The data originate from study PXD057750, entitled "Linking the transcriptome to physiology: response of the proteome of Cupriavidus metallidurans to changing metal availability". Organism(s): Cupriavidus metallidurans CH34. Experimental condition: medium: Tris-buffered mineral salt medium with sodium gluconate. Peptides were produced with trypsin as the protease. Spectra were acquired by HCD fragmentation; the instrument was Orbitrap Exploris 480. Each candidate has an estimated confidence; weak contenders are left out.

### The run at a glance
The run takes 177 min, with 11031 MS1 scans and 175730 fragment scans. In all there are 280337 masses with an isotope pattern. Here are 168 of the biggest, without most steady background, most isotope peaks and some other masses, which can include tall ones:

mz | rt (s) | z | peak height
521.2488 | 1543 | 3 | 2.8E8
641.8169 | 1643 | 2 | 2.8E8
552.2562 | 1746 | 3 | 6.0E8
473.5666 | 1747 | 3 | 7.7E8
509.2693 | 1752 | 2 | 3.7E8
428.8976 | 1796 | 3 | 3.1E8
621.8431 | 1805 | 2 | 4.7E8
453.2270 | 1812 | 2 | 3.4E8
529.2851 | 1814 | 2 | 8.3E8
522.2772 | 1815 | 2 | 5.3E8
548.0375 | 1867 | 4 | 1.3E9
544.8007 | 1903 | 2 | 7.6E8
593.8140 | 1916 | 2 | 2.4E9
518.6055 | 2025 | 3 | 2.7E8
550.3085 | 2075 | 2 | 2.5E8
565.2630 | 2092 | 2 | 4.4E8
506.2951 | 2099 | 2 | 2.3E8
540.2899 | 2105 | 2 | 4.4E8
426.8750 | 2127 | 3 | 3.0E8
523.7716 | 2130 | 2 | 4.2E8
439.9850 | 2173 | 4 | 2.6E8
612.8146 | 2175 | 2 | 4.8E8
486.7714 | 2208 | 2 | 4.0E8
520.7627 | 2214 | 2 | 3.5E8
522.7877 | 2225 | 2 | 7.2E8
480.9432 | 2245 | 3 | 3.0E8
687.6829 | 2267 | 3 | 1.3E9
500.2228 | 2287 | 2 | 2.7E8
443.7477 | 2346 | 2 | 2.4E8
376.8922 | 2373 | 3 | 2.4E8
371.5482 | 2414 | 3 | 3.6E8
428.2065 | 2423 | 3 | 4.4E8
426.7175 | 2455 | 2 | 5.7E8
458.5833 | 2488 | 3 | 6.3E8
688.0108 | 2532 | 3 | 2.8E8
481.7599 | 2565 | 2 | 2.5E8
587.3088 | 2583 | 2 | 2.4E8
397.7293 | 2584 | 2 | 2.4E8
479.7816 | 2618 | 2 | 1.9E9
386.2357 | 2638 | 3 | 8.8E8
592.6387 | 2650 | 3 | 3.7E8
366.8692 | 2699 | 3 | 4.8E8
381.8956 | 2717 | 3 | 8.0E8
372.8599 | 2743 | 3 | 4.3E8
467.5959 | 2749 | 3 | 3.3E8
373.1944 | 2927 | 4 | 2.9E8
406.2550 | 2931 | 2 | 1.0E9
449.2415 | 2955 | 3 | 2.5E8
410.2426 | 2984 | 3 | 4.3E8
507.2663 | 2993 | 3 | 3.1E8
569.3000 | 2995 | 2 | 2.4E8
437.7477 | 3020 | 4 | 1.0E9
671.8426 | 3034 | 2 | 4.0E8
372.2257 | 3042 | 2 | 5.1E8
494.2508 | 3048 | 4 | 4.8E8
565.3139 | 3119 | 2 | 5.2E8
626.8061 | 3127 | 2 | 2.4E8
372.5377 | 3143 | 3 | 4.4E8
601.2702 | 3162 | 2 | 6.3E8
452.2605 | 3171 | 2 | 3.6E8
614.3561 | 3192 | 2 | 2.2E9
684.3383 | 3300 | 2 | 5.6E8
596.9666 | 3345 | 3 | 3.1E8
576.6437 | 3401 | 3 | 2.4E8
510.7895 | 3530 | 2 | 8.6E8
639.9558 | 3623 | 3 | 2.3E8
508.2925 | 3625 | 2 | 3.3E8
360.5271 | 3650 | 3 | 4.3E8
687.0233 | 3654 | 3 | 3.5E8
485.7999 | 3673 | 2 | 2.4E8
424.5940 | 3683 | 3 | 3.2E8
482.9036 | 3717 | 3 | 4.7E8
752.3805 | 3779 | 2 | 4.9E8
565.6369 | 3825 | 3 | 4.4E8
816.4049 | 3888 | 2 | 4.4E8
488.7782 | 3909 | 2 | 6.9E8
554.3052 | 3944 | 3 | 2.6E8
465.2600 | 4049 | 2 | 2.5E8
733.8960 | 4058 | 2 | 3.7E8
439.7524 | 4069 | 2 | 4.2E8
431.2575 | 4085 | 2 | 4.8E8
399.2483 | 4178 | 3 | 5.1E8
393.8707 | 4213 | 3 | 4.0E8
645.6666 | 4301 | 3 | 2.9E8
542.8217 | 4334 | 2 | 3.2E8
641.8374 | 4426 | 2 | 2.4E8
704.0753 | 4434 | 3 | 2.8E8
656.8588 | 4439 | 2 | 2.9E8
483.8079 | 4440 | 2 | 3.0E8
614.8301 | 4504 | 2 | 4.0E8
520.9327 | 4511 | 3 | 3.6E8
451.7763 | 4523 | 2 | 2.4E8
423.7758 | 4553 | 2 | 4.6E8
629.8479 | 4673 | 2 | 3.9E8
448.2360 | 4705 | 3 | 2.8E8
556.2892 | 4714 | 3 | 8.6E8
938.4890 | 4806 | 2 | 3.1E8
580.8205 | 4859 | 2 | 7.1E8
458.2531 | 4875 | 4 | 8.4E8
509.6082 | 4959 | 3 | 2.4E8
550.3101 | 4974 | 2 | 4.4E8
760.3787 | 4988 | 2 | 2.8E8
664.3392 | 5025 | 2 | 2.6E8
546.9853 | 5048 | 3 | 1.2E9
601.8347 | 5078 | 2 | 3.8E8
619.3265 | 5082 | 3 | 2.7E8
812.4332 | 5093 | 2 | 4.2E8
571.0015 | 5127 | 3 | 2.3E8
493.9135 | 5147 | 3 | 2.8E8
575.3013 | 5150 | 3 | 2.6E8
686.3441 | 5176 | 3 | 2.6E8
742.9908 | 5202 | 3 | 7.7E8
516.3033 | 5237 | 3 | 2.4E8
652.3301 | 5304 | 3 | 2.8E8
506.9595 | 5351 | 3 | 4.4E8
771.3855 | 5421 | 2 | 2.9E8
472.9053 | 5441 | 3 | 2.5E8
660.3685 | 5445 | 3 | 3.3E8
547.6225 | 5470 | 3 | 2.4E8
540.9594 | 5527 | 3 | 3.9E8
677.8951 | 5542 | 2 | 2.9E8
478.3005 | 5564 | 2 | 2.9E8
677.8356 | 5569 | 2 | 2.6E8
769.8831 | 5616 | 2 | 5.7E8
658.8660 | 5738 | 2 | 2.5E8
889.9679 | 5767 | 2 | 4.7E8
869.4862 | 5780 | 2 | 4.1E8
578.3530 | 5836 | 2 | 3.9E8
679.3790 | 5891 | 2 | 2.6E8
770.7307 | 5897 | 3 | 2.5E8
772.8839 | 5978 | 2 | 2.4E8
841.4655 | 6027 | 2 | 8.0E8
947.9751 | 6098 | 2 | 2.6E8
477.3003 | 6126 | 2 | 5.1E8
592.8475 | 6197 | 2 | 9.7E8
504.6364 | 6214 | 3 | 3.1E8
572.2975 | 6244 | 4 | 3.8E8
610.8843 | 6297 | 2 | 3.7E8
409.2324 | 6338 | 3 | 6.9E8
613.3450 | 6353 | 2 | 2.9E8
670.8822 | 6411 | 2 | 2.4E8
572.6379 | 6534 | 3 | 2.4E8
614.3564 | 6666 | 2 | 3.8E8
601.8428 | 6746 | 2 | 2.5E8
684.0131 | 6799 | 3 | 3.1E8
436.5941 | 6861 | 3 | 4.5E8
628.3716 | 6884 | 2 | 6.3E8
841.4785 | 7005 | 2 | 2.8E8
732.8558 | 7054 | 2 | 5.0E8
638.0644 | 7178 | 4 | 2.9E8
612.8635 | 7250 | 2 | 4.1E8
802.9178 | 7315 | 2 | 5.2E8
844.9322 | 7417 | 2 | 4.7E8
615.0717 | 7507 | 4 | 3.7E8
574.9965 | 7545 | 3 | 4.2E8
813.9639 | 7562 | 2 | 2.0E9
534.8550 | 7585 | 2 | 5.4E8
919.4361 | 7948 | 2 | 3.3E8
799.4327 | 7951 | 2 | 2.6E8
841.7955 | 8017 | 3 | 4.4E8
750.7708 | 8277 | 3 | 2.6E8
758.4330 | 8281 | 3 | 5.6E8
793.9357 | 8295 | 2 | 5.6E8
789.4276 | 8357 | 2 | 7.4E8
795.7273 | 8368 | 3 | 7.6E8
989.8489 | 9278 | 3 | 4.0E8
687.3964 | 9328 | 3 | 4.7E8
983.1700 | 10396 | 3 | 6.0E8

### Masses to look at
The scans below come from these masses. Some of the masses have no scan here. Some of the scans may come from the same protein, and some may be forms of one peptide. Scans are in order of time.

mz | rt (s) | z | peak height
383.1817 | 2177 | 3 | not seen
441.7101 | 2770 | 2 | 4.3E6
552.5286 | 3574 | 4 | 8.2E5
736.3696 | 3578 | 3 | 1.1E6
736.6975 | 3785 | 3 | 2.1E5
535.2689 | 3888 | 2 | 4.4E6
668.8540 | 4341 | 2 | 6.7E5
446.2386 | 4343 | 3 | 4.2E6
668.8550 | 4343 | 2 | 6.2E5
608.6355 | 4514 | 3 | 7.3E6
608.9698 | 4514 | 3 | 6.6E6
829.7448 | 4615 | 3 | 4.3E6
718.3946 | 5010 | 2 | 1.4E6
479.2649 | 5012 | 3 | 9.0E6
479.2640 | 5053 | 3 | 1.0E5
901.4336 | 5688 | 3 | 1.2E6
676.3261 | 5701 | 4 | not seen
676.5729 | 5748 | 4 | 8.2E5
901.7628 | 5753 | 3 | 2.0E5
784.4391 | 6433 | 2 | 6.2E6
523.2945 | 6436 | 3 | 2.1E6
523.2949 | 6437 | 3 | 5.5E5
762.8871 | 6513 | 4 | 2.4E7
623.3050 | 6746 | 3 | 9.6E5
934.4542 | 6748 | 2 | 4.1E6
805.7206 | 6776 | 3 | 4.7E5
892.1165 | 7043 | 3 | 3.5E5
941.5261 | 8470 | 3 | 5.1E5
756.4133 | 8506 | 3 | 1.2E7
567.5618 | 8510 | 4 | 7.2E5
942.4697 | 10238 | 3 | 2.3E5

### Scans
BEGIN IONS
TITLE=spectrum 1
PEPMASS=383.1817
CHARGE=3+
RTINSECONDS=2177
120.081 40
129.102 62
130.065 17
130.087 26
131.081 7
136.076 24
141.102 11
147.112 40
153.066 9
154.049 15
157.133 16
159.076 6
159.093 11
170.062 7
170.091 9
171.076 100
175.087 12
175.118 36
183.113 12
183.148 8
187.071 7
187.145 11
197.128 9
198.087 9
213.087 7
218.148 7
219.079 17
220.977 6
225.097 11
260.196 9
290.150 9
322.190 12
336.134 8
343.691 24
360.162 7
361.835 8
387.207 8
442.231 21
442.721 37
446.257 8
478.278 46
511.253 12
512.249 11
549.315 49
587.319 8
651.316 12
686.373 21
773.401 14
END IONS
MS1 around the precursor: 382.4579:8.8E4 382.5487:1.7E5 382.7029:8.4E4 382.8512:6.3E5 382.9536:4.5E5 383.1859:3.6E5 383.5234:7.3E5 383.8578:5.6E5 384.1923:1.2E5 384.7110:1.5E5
Proposed sequence: none found

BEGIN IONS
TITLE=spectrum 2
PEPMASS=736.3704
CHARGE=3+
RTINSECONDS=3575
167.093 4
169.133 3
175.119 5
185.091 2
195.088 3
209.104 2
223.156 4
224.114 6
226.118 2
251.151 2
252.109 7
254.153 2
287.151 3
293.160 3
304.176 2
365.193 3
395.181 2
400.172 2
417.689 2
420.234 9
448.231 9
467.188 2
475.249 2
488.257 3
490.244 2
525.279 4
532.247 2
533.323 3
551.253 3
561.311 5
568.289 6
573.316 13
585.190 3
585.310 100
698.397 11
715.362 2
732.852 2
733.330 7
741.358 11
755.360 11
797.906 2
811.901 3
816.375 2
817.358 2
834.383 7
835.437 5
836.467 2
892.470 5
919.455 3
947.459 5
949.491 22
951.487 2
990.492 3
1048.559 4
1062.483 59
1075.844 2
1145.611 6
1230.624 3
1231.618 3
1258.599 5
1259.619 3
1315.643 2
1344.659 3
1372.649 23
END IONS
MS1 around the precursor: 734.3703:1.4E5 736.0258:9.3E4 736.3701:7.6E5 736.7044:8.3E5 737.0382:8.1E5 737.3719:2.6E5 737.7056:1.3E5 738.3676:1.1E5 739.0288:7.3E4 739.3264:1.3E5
Proposed sequence: FRGENETLDPVGGHIPGAANR
P(correct): 99%
Also possible: nothing close
Peak annotations:
- 167.093: int(GH-CO)
- 175.119: y1
- 195.088: int(GH)
- 223.156: int(HI-CO)
- 226.118: int(PGA)
- 251.151: int(HI)
- 252.109: int(GGH)
- 287.151: b2-NH3
- 293.160: y6^2
- 304.176: b2
- 365.193: int(GGHI)
- 417.689: b7^2
- 448.231: int(PVGGH)
- 475.249: y10^2
- 488.257: y5
- 490.244: b4
- 561.311: int(PVGGHI)
- 568.289: y6-NH3
- 573.316: y12^2
- 585.310: y6
- 698.397: y7
- 733.330: b6
- 755.360: b14^2
- 811.901: b15^2
- 816.375: b7-H2O
- 817.358: b7-NH3
- 834.383: b7
- 892.470: y9
- 947.459: b8
- 949.491: y10
- 1048.559: y11
- 1062.483: b9
- 1145.611: y12
- 1258.599: b11
- 1315.643: b12
- 1344.659: a13
- 1372.649: b13

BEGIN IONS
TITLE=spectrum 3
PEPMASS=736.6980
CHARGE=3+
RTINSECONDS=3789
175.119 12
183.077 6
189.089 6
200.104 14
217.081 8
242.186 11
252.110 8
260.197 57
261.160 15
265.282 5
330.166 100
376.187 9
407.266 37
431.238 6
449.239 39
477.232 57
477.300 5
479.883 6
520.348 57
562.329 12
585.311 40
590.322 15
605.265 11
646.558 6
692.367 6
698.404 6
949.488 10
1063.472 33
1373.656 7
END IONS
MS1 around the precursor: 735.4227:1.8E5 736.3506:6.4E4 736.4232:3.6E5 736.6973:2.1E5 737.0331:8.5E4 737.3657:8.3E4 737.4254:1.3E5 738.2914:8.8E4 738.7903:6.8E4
Relative to scan 2, this peptide measures about 0.98 Da heavier. Recurring here: that scan's y1, y6, y7 and y10. Moved by the same mass: that scan's b9 to 1063.472, b13 to 1373.656.
Proposed sequence: FRGEN(+0.98)ETLDPVGGHIPGAANR
P(correct): 85%
Also possible: nothing close
Peak annotations:
- 175.119: y1
- 200.104: int(GAA)
- 252.110: int(GGH)
- 330.166: int(TLD)
- 431.238: y4
- 585.311: y6
- 605.265: b5
- 698.404: y7
- 949.488: y10
- 1063.472: b9
- 1373.656: b13

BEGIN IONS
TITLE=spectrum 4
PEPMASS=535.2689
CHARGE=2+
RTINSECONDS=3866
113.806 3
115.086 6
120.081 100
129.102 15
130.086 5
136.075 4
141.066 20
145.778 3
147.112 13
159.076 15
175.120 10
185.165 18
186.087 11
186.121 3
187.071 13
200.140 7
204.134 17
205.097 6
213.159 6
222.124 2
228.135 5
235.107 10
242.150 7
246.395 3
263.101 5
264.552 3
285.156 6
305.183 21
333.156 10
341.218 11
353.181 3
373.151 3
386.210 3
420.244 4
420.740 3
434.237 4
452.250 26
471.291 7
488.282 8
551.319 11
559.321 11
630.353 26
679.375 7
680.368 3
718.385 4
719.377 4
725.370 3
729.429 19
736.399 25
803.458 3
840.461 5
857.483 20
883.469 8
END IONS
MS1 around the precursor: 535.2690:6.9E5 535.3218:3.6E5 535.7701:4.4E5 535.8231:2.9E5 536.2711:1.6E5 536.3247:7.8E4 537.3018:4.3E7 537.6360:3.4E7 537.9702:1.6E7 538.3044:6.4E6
Proposed sequence: ADFGQVFTGK
P(correct): 99%
Also possible: nothing close
Peak annotations:
- 120.081: immonium F
- 129.102: y1-H2O
- 130.086: y1-NH3
- 147.112: y1
- 159.076: a2
- 186.087: int(GQ)
- 186.121: y2-H2O
- 187.071: b2
- 200.140: int(QV-CO)
- 204.134: y2
- 205.097: int(FG)
- 228.135: int(QV)
- 235.107: int(DF-CO)
- 263.101: int(DF)
- 285.156: int(GQV)
- 305.183: y3
- 333.156: int(FGQ)
- 373.151: b4-H2O
- 434.237: y4-H2O
- 452.250: y4
- 551.319: y5
- 679.375: y6
- 718.385: y7-H2O
- 719.377: y7-NH3
- 736.399: y7
- 883.469: y8
Probably co-isolated: VLQVAAAIER, charge 2, m/z 535.32; its peaks: y1 175.120, b2 213.159, b3 341.218, y4 488.282, y5 559.321, y6 630.353, y7 729.429, y8 857.483

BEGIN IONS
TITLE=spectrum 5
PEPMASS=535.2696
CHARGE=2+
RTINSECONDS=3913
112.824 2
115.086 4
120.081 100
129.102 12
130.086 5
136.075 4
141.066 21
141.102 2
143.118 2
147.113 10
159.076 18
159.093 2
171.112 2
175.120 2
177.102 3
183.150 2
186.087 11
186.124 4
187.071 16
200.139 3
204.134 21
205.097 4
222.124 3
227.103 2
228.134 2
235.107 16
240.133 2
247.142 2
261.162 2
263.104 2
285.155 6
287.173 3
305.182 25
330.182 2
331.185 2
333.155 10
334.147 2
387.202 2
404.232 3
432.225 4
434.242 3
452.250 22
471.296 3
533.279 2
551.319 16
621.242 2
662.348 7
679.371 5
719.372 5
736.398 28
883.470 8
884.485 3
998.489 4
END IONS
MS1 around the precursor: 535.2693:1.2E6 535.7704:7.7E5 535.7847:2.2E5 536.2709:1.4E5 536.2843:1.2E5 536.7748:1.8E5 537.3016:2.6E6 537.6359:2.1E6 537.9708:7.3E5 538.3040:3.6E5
The same precursor as scan 4. The peaks in common include that scan's y1, y2, y3, y4, y5, y6, y7 and y8.
Proposed sequence: ADFGQVFTGK
P(correct): 99%
Also possible: nothing close
Peak annotations:
- 120.081: immonium F
- 129.102: y1-H2O
- 130.086: y1-NH3
- 147.113: y1
- 159.076: a2
- 177.102: int(FG-CO)
- 186.087: int(GQ)
- 186.124: y2-H2O
- 187.071: b2
- 200.139: int(QV-CO)
- 204.134: y2
- 205.097: int(FG)
- 228.134: int(QV)
- 235.107: int(DF-CO)
- 247.142: int(VF)
- 263.104: int(DF)
- 285.155: int(GQV)
- 287.173: y3-H2O
- 305.182: y3
- 331.185: y6-H2O^2
- 333.155: int(FGQ)
- 432.225: int(FGQV)
- 434.242: y4-H2O
- 452.250: y4
- 551.319: y5
- 662.348: y6-NH3
- 679.371: y6
- 719.372: y7-NH3
- 736.398: y7
- 883.470: y8
- 998.489: y9

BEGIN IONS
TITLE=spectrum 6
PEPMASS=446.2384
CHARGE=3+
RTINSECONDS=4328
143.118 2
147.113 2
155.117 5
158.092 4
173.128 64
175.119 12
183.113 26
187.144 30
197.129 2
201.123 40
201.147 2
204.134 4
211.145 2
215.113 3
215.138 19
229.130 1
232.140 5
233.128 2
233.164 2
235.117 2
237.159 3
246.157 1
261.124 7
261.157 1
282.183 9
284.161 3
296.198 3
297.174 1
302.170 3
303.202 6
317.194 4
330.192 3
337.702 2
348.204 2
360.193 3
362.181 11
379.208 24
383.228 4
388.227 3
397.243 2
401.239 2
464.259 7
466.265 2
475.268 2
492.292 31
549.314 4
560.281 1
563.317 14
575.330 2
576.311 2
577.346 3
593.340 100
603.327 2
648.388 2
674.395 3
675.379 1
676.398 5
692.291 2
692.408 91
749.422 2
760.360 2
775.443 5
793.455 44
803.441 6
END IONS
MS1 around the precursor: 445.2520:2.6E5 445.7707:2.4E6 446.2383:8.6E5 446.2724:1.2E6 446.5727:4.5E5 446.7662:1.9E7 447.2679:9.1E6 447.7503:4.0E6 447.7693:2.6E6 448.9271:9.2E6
Proposed sequence: HPLPDAELFAAR
P(correct): 90%
Also possible: nothing close
Peak annotations:
- 158.092: y1-NH3
- 175.119: y1
- 229.130: y2-NH3
- 235.117: b2
- 246.157: y2
- 317.194: y3
- 330.192: b3-H2O
- 348.204: b3
- 464.259: y4
- 560.281: b5
- 577.346: y5
- 760.360: b7
Probably co-isolated: VTVTIFGR, charge 2, m/z 446.77; its peaks: b2 201.123, y2 232.140, y3 379.208, b4 401.239, y4 492.292, y5 593.340, y6 692.408, y7 793.455

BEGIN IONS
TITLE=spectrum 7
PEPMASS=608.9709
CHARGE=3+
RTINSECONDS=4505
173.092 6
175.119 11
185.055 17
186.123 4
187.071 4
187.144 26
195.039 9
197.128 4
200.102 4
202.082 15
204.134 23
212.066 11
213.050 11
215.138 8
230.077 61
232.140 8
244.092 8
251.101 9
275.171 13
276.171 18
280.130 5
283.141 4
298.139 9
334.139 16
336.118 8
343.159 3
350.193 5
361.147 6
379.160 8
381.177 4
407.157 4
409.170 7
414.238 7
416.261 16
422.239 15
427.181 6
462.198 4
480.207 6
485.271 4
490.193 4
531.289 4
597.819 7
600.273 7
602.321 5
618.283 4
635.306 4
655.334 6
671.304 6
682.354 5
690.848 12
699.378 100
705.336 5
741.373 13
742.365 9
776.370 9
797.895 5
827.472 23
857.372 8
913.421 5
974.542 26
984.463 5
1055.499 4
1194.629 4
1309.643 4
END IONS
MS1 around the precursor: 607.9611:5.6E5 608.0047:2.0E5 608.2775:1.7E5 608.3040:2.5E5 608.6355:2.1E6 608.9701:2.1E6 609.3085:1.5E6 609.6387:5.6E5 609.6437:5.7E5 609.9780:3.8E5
Proposed sequence: DNLTADGYFKPADQLR at M+1
P(correct): 99%
Also possible: nothing close
Peak annotations:
- 173.092: int(TA)
- 175.119: y1
- 187.071: int(AD)
- 187.144: int(LT-CO)
- 197.128: int(LT-H2O)
- 202.082: a2
- 212.066: b2-H2O
- 213.050: b2-NH3
- 215.138: int(LT)
- 230.077: b2
- 244.092: int(DQ)
- 276.171: int(FK)
- 336.118: int(DGY)
- 343.159: b3
- 350.193: y6^2
- 407.157: int(ADGY)
- 414.238: y7^2
- 416.261: y3
- 427.181: b4-NH3
- 531.289: y4
- 597.819: y10^2
- 602.321: y5
- 655.334: y11^2
- 682.354: y6-NH3
- 690.848: y12^2
- 699.378: y6
- 741.373: y13^2
- 827.472: y7
- 974.542: y8
- 1194.629: y10
- 1309.643: y11

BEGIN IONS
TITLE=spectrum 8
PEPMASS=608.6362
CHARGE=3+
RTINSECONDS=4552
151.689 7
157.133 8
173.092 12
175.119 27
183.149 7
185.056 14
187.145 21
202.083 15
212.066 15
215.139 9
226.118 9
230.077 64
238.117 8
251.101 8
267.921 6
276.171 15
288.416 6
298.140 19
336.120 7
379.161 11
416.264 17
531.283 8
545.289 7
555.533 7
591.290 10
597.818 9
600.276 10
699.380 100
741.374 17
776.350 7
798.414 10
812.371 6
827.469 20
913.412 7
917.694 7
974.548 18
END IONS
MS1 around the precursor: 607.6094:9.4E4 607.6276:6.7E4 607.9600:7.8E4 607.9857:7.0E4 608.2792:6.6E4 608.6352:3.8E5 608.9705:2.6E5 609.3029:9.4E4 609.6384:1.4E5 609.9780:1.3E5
Proposed sequence: DNLTADGYFKPADQLR
P(correct): 99%
Also possible: nothing close
Peak annotations:
- 173.092: int(TA)
- 175.119: y1
- 187.145: int(LT-CO)
- 202.083: a2
- 212.066: b2-H2O
- 215.139: int(LT)
- 230.077: b2
- 276.171: int(FK)
- 336.120: int(DGY)
- 416.264: y3
- 531.283: y4
- 597.818: y10^2
- 699.380: y6
- 741.374: y13^2
- 827.469: y7
- 974.548: y8

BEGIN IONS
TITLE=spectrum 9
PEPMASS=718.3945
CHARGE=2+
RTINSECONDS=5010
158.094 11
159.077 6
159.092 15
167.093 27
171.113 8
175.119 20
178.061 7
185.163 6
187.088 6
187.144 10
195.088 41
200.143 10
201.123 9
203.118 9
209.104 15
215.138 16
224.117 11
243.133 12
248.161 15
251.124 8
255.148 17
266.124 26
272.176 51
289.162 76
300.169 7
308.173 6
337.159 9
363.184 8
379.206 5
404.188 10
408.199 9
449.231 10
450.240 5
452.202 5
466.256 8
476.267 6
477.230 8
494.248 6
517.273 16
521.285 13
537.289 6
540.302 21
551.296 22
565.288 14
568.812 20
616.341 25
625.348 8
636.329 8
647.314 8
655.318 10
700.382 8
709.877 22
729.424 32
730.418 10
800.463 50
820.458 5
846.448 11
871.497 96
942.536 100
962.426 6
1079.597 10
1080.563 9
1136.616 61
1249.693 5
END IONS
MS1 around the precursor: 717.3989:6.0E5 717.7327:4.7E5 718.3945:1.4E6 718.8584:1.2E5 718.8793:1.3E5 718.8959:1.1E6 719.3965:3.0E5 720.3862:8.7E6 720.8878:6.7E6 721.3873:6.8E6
Proposed sequence: WIGHAAALVLDGGR
P(correct): 99%
Also possible: nothing close
Peak annotations:
- 158.094: y1-NH3
- 159.092: immonium W
- 167.093: int(GH-CO)
- 171.113: int(IG)
- 175.119: y1
- 195.088: int(GH)
- 209.104: int(HA)
- 266.124: int(GHA)
- 272.176: a2
- 289.162: y3
- 300.169: b2
- 308.173: int(IGH)
- 337.159: int(GHAA)
- 379.206: int(IGHA)
- 404.188: y4
- 466.256: a4
- 494.248: b4
- 517.273: y5
- 537.289: a5
- 540.302: y11^2
- 565.288: b5
- 568.812: y12^2
- 616.341: y6
- 625.348: y13^2
- 636.329: b6
- 709.877: precursor-NH3^2
- 729.424: y7
- 800.463: y8
- 871.497: y9
- 942.536: y10
- 1079.597: y11
- 1136.616: y12
- 1249.693: y13

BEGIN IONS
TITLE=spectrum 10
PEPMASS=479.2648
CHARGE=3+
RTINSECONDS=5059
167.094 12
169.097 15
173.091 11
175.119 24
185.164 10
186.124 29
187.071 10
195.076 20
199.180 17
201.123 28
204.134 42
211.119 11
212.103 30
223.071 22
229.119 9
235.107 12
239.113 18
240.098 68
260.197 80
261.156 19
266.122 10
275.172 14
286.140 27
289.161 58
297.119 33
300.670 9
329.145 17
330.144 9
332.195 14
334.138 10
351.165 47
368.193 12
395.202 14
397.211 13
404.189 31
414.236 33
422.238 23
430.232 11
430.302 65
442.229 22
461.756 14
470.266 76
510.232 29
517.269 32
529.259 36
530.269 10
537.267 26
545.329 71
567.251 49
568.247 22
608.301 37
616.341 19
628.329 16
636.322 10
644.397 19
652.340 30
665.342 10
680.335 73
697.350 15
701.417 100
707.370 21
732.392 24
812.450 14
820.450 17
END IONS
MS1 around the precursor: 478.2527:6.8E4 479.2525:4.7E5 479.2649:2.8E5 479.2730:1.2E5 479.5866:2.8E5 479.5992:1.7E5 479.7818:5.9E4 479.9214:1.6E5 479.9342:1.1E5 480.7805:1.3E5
Same neutral mass as scan 9, at another charge. The peaks in common include scan 9's b6, y1, y3, y4, y5 and y6.
Proposed sequence: WIGHAAALVLDGGR
P(correct): 90%
Also possible: nothing close
Peak annotations:
- 175.119: y1
- 289.161: y3
- 404.189: y4
- 517.269: y5
- 616.341: y6
- 636.322: b6
- 707.370: b7
- 820.450: b8

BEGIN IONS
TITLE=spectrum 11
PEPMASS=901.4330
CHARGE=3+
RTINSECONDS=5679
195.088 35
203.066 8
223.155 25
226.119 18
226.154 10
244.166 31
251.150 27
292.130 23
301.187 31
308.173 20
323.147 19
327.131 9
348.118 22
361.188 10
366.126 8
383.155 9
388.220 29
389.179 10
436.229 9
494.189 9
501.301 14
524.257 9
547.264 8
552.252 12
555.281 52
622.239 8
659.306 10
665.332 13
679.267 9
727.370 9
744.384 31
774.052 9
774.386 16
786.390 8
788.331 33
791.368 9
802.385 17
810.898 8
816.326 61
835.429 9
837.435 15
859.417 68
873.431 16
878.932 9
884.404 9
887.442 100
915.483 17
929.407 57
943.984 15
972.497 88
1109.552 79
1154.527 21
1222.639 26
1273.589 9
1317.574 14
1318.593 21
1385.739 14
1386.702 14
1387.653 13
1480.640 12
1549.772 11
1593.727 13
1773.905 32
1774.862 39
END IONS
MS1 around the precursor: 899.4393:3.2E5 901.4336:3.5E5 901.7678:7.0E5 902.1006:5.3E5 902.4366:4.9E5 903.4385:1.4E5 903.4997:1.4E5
Proposed sequence: DSYQQGHIPGAYYLHLDNELSGPK
P(correct): 99%
Also possible: nothing close
Peak annotations:
- 195.088: int(GH)
- 203.066: b2
- 223.155: int(HI-CO)
- 226.119: int(PGA)
- 226.154: y2-H2O
- 244.166: y2
- 251.150: int(HI)
- 292.130: int(YQ)
- 301.187: y3
- 308.173: int(GHI)
- 323.147: int(QGH)
- 327.131: int(YY)
- 348.118: b3-H2O
- 366.126: b3
- 388.220: y4
- 389.179: int(PGAY)
- 436.229: int(QGHI)
- 494.189: b4
- 501.301: y5
- 555.281: y10^2
- 622.239: b5
- 659.306: b12^2
- 665.332: int(PGAYYL)
- 679.267: b6
- 727.370: y7-NH3
- 744.384: y7
- 788.331: a7
- 816.326: b7
- 859.417: y8
- 878.932: y16-NH3^2
- 887.442: y16^2
- 929.407: b8
- 943.984: y17^2
- 972.497: y9
- 1109.552: y10
- 1154.527: b11
- 1222.639: y11
- 1317.574: b12
- 1480.640: b13
- 1593.727: b14
- 1773.905: y16

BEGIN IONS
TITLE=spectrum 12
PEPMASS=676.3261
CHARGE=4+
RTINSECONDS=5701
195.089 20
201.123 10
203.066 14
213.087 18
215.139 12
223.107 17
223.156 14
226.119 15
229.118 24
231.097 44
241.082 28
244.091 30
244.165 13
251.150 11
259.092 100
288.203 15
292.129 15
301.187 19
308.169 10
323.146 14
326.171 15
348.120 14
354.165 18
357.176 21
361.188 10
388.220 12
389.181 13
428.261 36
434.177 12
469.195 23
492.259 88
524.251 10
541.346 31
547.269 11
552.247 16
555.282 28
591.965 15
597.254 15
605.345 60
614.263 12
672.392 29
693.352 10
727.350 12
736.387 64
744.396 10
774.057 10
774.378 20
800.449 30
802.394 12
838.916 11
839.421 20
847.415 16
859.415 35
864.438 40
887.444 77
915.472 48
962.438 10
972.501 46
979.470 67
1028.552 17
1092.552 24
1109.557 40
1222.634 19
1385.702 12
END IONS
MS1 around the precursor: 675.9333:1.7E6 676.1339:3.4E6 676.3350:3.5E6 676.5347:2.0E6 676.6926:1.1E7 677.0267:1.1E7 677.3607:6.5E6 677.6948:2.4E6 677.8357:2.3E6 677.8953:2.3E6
Same neutral mass as scan 11, in a different charge state and at about the same time. The peaks in common include scan 11's y4, y7, y8, y9, y10, y10^2, y11 and y16^2.
Proposed sequence: DSYQQGHIPGAYYLHLDNELSGPK
P(correct): 99%
Also possible: nothing close
Peak annotations:
- 203.066: b2
- 226.119: int(PGA)
- 244.165: y2
- 292.129: int(GAY)
- 301.187: y3
- 308.169: int(GHI)
- 323.146: int(QGH)
- 348.120: b3-H2O
- 357.176: int(NEL)
- 388.220: y4
- 389.181: int(PGAY)
- 552.247: int(PGAYY)
- 555.282: y10^2
- 591.965: y16^3
- 693.352: y12^2
- 744.396: y7
- 838.916: y15^2
- 839.421: y15^2 M+1
- 859.415: y8
- 887.444: y16^2
- 972.501: y9
- 1109.557: y10
- 1222.634: y11
- 1385.702: y12

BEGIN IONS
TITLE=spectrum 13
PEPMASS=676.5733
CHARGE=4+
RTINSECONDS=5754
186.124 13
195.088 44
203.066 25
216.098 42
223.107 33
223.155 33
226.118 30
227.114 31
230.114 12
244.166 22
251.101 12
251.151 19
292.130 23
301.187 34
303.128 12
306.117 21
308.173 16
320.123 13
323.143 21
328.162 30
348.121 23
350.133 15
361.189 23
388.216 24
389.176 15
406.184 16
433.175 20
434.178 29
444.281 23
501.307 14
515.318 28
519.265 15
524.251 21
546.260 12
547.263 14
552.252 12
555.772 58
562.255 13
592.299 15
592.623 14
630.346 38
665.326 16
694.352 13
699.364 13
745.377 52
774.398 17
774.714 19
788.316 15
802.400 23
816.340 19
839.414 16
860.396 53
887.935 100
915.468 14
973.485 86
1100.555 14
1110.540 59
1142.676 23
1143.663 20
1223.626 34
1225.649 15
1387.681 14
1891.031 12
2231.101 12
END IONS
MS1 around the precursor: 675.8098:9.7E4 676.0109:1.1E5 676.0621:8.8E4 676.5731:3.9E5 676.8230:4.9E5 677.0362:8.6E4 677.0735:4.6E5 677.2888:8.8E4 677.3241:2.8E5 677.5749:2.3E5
Compared with scan 11, this peptide measures about 0.99 Da heavier. Recurring here: scan 11's b2, b7, y2, y3, y4 and y5. Moved by the same mass, divided by the ion's charge: that scan's y7 to 745.377, y8 to 860.396, y9 to 973.485, y10 to 1110.540, y10^2 to 555.772.
Proposed sequence: DSYQQGHIPGAYYLHLDN(+0.98)ELSGPK
P(correct): 99%
Also possible: nothing close
Peak annotations:
- 195.088: int(GH)
- 203.066: b2
- 223.107: int(SY-CO)
- 226.118: int(PGA)
- 244.166: y2
- 251.101: int(SY)
- 251.151: y5^2
- 292.130: int(YQ)
- 301.187: y3
- 308.173: int(GHI)
- 323.143: int(QGH)
- 348.121: b3-H2O
- 388.216: y4
- 501.307: y5
- 547.263: y10-NH3^2
- 555.772: y10^2
- 592.299: y16^3
- 630.346: y6
- 665.326: int(PGAYYL)
- 745.377: y7
- 802.400: y14-NH3^2
- 816.340: b7
- 839.414: y15^2
- 860.396: y8
- 887.935: y16^2
- 973.485: y9
- 1110.540: y10
- 1223.626: y11

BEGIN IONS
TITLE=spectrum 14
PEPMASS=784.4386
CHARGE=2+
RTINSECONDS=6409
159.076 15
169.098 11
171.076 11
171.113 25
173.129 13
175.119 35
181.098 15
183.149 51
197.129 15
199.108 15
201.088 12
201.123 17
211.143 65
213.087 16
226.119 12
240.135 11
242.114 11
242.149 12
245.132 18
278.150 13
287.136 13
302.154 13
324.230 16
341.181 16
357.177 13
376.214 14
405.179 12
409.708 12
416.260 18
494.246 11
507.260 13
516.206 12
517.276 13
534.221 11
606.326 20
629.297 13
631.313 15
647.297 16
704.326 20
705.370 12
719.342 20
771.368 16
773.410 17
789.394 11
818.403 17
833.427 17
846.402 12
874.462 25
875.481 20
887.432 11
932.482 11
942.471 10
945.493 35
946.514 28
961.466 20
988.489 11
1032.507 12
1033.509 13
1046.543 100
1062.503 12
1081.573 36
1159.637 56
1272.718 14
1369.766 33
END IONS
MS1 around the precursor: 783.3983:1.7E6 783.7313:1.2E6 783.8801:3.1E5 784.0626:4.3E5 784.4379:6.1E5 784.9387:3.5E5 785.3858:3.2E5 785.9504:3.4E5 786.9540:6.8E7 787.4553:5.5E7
Proposed sequence: PTPLITATELDQLR
P(correct): 99%
Also possible: nothing close
Peak annotations:
- 171.113: a2
- 175.119: y1
- 181.098: b2-H2O
- 199.108: b2
- 278.150: b3-H2O
- 324.230: int(PLI)
- 357.177: int(LDQ)
- 416.260: y3
- 773.410: y6
- 874.462: y7
- 945.493: y8
- 1046.543: y9
- 1159.637: y10
- 1272.718: y11
- 1369.766: y12

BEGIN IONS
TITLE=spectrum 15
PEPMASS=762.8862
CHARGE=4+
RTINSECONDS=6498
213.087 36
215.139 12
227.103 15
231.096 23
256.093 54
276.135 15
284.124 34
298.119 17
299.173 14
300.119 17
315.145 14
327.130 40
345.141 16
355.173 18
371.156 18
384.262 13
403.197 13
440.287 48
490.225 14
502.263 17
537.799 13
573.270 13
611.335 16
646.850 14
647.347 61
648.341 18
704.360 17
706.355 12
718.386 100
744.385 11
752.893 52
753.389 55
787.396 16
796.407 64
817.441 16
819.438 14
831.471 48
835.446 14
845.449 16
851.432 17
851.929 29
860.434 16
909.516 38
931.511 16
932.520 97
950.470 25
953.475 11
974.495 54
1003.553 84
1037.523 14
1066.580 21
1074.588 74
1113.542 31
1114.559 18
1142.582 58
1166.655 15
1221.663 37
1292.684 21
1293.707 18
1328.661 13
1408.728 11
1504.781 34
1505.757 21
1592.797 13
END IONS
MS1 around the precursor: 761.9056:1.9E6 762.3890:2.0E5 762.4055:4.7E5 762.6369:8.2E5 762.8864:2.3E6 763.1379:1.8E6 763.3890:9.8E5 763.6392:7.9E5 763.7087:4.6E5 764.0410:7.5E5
Proposed sequence: AKLEFQGAEPAWQSPDAFAATIASEQKR at M+1
P(correct): 90%
Also possible: nothing close
Peak annotations:
- 213.087: int(PD)
- 215.139: int(TI)
- 227.103: int(EP)
- 276.135: int(FQ)
- 284.124: int(PDA)
- 300.119: int(SPD)
- 315.145: int(WQ)
- 327.130: int(SEQ-H2O)
- 345.141: int(SEQ)
- 355.173: int(PAW)
- 371.156: int(SPDA)
- 502.263: y14^3
- 537.799: y10^2
- 573.270: int(PDAFAA)
- 611.335: y11^2
- 646.850: y12^2
- 647.347: y5
- 704.360: y13^2
- 718.386: y6
- 744.385: y14-NH3^2
- 752.893: y14^2
- 753.389: y14^2 M+1
- 787.396: y15-H2O^2
- 796.407: y15^2
- 831.471: y7
- 845.449: b8
- 851.432: y16-H2O^2
- 851.929: y16-NH3^2
- 860.434: y16^2
- 932.520: y8
- 953.475: y17^2
- 974.495: b9
- 1003.553: y9
- 1037.523: y19^2
- 1074.588: y10
- 1142.582: b11
- 1221.663: y11
- 1292.684: y12
- 1328.661: b12
- 1504.781: y14

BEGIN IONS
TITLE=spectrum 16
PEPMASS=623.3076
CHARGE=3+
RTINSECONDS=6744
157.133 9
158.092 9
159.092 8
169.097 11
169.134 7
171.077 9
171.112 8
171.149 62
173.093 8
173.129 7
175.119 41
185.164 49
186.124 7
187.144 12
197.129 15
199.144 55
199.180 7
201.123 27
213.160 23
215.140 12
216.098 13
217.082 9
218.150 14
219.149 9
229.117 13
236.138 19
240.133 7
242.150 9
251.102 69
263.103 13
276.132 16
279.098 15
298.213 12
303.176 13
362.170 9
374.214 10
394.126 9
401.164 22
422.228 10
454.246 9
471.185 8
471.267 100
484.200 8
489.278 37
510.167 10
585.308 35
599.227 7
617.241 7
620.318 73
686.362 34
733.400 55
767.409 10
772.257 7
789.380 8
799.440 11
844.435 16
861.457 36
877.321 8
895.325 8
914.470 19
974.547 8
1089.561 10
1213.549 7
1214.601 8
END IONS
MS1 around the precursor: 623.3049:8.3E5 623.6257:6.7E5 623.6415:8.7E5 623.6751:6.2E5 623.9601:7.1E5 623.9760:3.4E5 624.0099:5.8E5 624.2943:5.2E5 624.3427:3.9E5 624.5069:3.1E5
Proposed sequence: VVVFDC(+57.02)SFDLTNPAAGR
P(correct): 99%
Also possible: nothing close
Peak annotations:
- 158.092: y1-NH3
- 171.149: a2
- 175.119: y1
- 199.144: b2
- 236.138: y5^2
- 240.133: int(PAA)
- 298.213: b3
- 303.176: y3
- 362.170: int(VFD)
- 374.214: y4
- 454.246: y5-NH3
- 471.267: y5
- 510.167: int(FDC(+57.02)S)
- 585.308: y6
- 686.362: y7
- 799.440: y8
- 914.470: y9

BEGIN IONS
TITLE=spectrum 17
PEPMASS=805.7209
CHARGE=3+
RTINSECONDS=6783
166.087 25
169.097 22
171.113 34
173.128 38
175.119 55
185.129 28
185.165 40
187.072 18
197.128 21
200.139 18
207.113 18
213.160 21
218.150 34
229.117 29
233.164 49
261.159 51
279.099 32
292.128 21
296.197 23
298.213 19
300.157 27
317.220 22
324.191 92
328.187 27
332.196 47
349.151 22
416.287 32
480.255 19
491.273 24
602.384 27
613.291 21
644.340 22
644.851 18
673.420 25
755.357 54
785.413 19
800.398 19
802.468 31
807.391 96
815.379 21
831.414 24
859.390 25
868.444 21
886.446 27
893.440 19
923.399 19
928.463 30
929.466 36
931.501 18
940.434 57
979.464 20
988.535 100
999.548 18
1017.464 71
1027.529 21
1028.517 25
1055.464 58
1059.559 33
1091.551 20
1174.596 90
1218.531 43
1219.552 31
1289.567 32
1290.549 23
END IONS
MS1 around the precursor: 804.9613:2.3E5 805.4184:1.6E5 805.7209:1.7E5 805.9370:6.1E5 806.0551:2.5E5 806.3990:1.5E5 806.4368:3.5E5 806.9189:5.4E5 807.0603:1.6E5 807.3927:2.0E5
Proposed sequence: VLGVDDDTLVVAYDGQGSMYAAR
P(correct): 99%
Also possible: nothing close
Peak annotations:
- 175.119: y1
- 185.165: a2
- 213.160: b2
- 480.255: y4
- 755.357: y7
- 815.379: b8
- 923.399: y9-NH3
- 928.463: b9
- 940.434: y9
- 1027.529: b10
- 1055.464: y10
- 1218.531: y11
- 1289.567: y12

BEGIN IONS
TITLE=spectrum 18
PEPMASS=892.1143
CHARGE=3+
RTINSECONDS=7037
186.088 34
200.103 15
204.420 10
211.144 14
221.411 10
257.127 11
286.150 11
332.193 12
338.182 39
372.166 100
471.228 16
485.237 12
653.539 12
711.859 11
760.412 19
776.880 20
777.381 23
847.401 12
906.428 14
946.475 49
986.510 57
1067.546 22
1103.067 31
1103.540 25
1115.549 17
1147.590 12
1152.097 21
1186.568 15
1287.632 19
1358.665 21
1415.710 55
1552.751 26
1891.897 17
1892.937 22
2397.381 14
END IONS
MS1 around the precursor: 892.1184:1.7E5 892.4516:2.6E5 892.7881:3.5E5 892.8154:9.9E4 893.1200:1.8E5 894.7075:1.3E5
Proposed sequence: NAWVAAGLPLEHGATAEPEIGGNLMR
P(correct): 90%
Also possible: nothing close
Peak annotations:
- 186.088: b2
- 200.103: int(AAG)
- 211.144: int(LP)
- 372.166: b3
- 471.228: b4
- 485.237: y9-NH3^2
- 760.412: y7
- 776.880: y15^2
- 777.381: y15^2 M+1
- 946.475: y18^2
- 986.510: y9
- 1115.549: y10
- 1152.097: y23^2
- 1186.568: y11
- 1287.632: y12
- 1358.665: y13
- 1415.710: y14
- 1552.751: y15
- 1891.897: y18

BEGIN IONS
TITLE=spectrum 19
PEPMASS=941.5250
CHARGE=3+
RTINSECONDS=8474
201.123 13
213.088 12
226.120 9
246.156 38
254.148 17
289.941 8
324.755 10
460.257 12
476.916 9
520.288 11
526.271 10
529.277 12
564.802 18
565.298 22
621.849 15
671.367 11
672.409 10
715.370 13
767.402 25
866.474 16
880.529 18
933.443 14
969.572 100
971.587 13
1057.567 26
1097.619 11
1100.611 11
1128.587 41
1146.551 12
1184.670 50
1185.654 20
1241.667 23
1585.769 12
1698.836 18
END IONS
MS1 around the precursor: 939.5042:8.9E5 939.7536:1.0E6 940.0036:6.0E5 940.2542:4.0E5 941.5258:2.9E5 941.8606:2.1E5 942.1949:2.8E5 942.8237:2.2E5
Proposed sequence: ASLVK(+57.02)TVDADALVANLSQPSLLVVDAR
P(correct): 35%
Also possible: nothing close
Peak annotations:
- 201.123: int(SL)
- 226.120: int(QP)
- 246.156: y2
- 254.148: b3-H2O
- 460.257: y4
- 529.277: b10^2
- 564.802: b11^2
- 672.409: y6
- 969.572: y9
- 1057.567: b10
- 1097.619: y10
- 1128.587: b11
- 1184.670: y11
- 1241.667: b12

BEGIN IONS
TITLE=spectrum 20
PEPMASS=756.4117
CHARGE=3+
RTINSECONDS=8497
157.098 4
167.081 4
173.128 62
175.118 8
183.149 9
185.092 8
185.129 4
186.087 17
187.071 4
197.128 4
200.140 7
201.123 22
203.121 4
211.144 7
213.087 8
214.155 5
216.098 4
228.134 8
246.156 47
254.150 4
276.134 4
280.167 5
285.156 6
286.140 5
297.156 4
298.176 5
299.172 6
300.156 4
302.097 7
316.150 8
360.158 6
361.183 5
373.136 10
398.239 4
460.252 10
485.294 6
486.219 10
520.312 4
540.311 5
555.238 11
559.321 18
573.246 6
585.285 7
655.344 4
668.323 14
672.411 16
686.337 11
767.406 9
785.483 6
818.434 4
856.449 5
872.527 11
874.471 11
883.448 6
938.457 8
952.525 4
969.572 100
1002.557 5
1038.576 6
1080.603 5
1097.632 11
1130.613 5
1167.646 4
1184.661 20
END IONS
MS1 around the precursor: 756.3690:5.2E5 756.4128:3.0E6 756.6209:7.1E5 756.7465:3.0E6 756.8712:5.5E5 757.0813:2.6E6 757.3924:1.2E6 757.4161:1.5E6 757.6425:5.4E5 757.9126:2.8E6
Proposed sequence: TVDADALVANLSQPSLLVVDAR
P(correct): 99%
Also possible: nothing close
Peak annotations:
- 157.098: int(PS-CO)
- 167.081: int(PS-H2O)
- 173.128: a2
- 175.118: y1
- 185.092: int(PS)
- 185.129: int(AL)
- 186.087: int(AN)
- 187.071: int(DA)
- 200.140: int(NL-CO)
- 201.123: b2
- 216.098: int(SQ)
- 228.134: int(NL)
- 246.156: y2
- 280.167: y5^2
- 285.156: int(VAN)
- 286.140: int(VDA)
- 298.176: int(PSL)
- 299.172: int(ANL)
- 300.156: int(DAL)
- 302.097: int(DAD)
- 316.150: b3
- 361.183: y3
- 373.136: int(DADA)
- 398.239: int(LVAN)
- 460.252: y4
- 485.294: y9^2
- 540.311: y10-H2O^2
- 555.238: b6-H2O
- 559.321: y5
- 573.246: b6
- 668.323: b7-H2O
- 672.411: y6
- 686.337: b7
- 785.483: y7
- 856.449: b9
- 872.527: y8
- 969.572: y9
- 1080.603: y10-NH3
- 1097.632: y10
- 1167.646: y11-NH3
- 1184.661: y11

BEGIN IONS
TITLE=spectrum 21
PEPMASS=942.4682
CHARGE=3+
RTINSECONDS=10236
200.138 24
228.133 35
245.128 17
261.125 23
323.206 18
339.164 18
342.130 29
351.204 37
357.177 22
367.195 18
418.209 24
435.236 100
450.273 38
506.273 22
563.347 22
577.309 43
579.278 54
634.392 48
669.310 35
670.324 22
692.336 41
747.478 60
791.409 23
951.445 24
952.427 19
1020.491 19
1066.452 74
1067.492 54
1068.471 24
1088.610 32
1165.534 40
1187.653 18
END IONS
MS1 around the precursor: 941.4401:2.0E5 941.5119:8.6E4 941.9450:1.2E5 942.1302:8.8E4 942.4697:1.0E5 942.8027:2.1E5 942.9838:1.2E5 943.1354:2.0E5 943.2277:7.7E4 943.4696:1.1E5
Proposed sequence: unknown

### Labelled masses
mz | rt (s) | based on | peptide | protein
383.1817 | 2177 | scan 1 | no label | -
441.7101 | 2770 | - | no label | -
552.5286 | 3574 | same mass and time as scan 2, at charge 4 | FRGENETLDPVGGHIPGAANR | sseA
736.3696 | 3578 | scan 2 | FRGENETLDPVGGHIPGAANR | sseA
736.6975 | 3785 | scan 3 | FRGEN(+0.98)ETLDPVGGHIPGAANR | sseA
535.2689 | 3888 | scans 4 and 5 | ADFGQVFTGK | sseA
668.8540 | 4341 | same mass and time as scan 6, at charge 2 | HPLPDAELFAAR | sseA
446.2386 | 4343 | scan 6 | HPLPDAELFAAR | sseA
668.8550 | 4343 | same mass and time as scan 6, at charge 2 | HPLPDAELFAAR | sseA
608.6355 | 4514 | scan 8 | DNLTADGYFKPADQLR | sseA
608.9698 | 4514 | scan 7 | DNLTADGYFKPADQLR at M+1 | sseA
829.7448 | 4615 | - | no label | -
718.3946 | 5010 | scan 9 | WIGHAAALVLDGGR | sseA
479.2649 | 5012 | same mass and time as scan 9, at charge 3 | WIGHAAALVLDGGR | sseA
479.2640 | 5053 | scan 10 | WIGHAAALVLDGGR | sseA
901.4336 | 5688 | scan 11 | DSYQQGHIPGAYYLHLDNELSGPK | sseA
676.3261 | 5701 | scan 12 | DSYQQGHIPGAYYLHLDNELSGPK | sseA
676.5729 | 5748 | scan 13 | DSYQQGHIPGAYYLHLDN(+0.98)ELSGPK | sseA
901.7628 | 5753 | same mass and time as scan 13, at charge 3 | DSYQQGHIPGAYYLHLDN(+0.98)ELSGPK | sseA
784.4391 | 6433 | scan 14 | PTPLITATELDQLR | sseA
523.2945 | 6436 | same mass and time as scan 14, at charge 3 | PTPLITATELDQLR | sseA
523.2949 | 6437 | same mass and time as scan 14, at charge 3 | PTPLITATELDQLR | sseA
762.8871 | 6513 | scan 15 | AKLEFQGAEPAWQSPDAFAATIASEQKR at M+1 | bug
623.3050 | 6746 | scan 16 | VVVFDC(+57.02)SFDLTNPAAGR | sseA
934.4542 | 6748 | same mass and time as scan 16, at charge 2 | VVVFDC(+57.02)SFDLTNPAAGR | sseA
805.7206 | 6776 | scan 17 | VLGVDDDTLVVAYDGQGSMYAAR | sseA
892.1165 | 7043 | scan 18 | NAWVAAGLPLEHGATAEPEIGGNLMR | sseA
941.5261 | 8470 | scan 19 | ASLVK(+57.02)TVDADALVANLSQPSLLVVDAR (only a guess) | sseA, if the peptide is right
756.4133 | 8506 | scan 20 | TVDADALVANLSQPSLLVVDAR | sseA
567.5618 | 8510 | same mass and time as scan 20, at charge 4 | TVDADALVANLSQPSLLVVDAR | sseA
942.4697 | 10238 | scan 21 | no label | -

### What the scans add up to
- Scans 2, 3, 4, 5, 6, 7, 8, 9, 10, 11, 12, 13, 14, 16, 17, 18 and 20: 11 peptides of Sulfurtransferase (sseA, Q1LK29). These scans cover residues 2-15, 22-62, 69-80, 83-105, 112-151, 158-179, 184-204 and 208-233 of its 285 residues. Scan 19 may belong here too.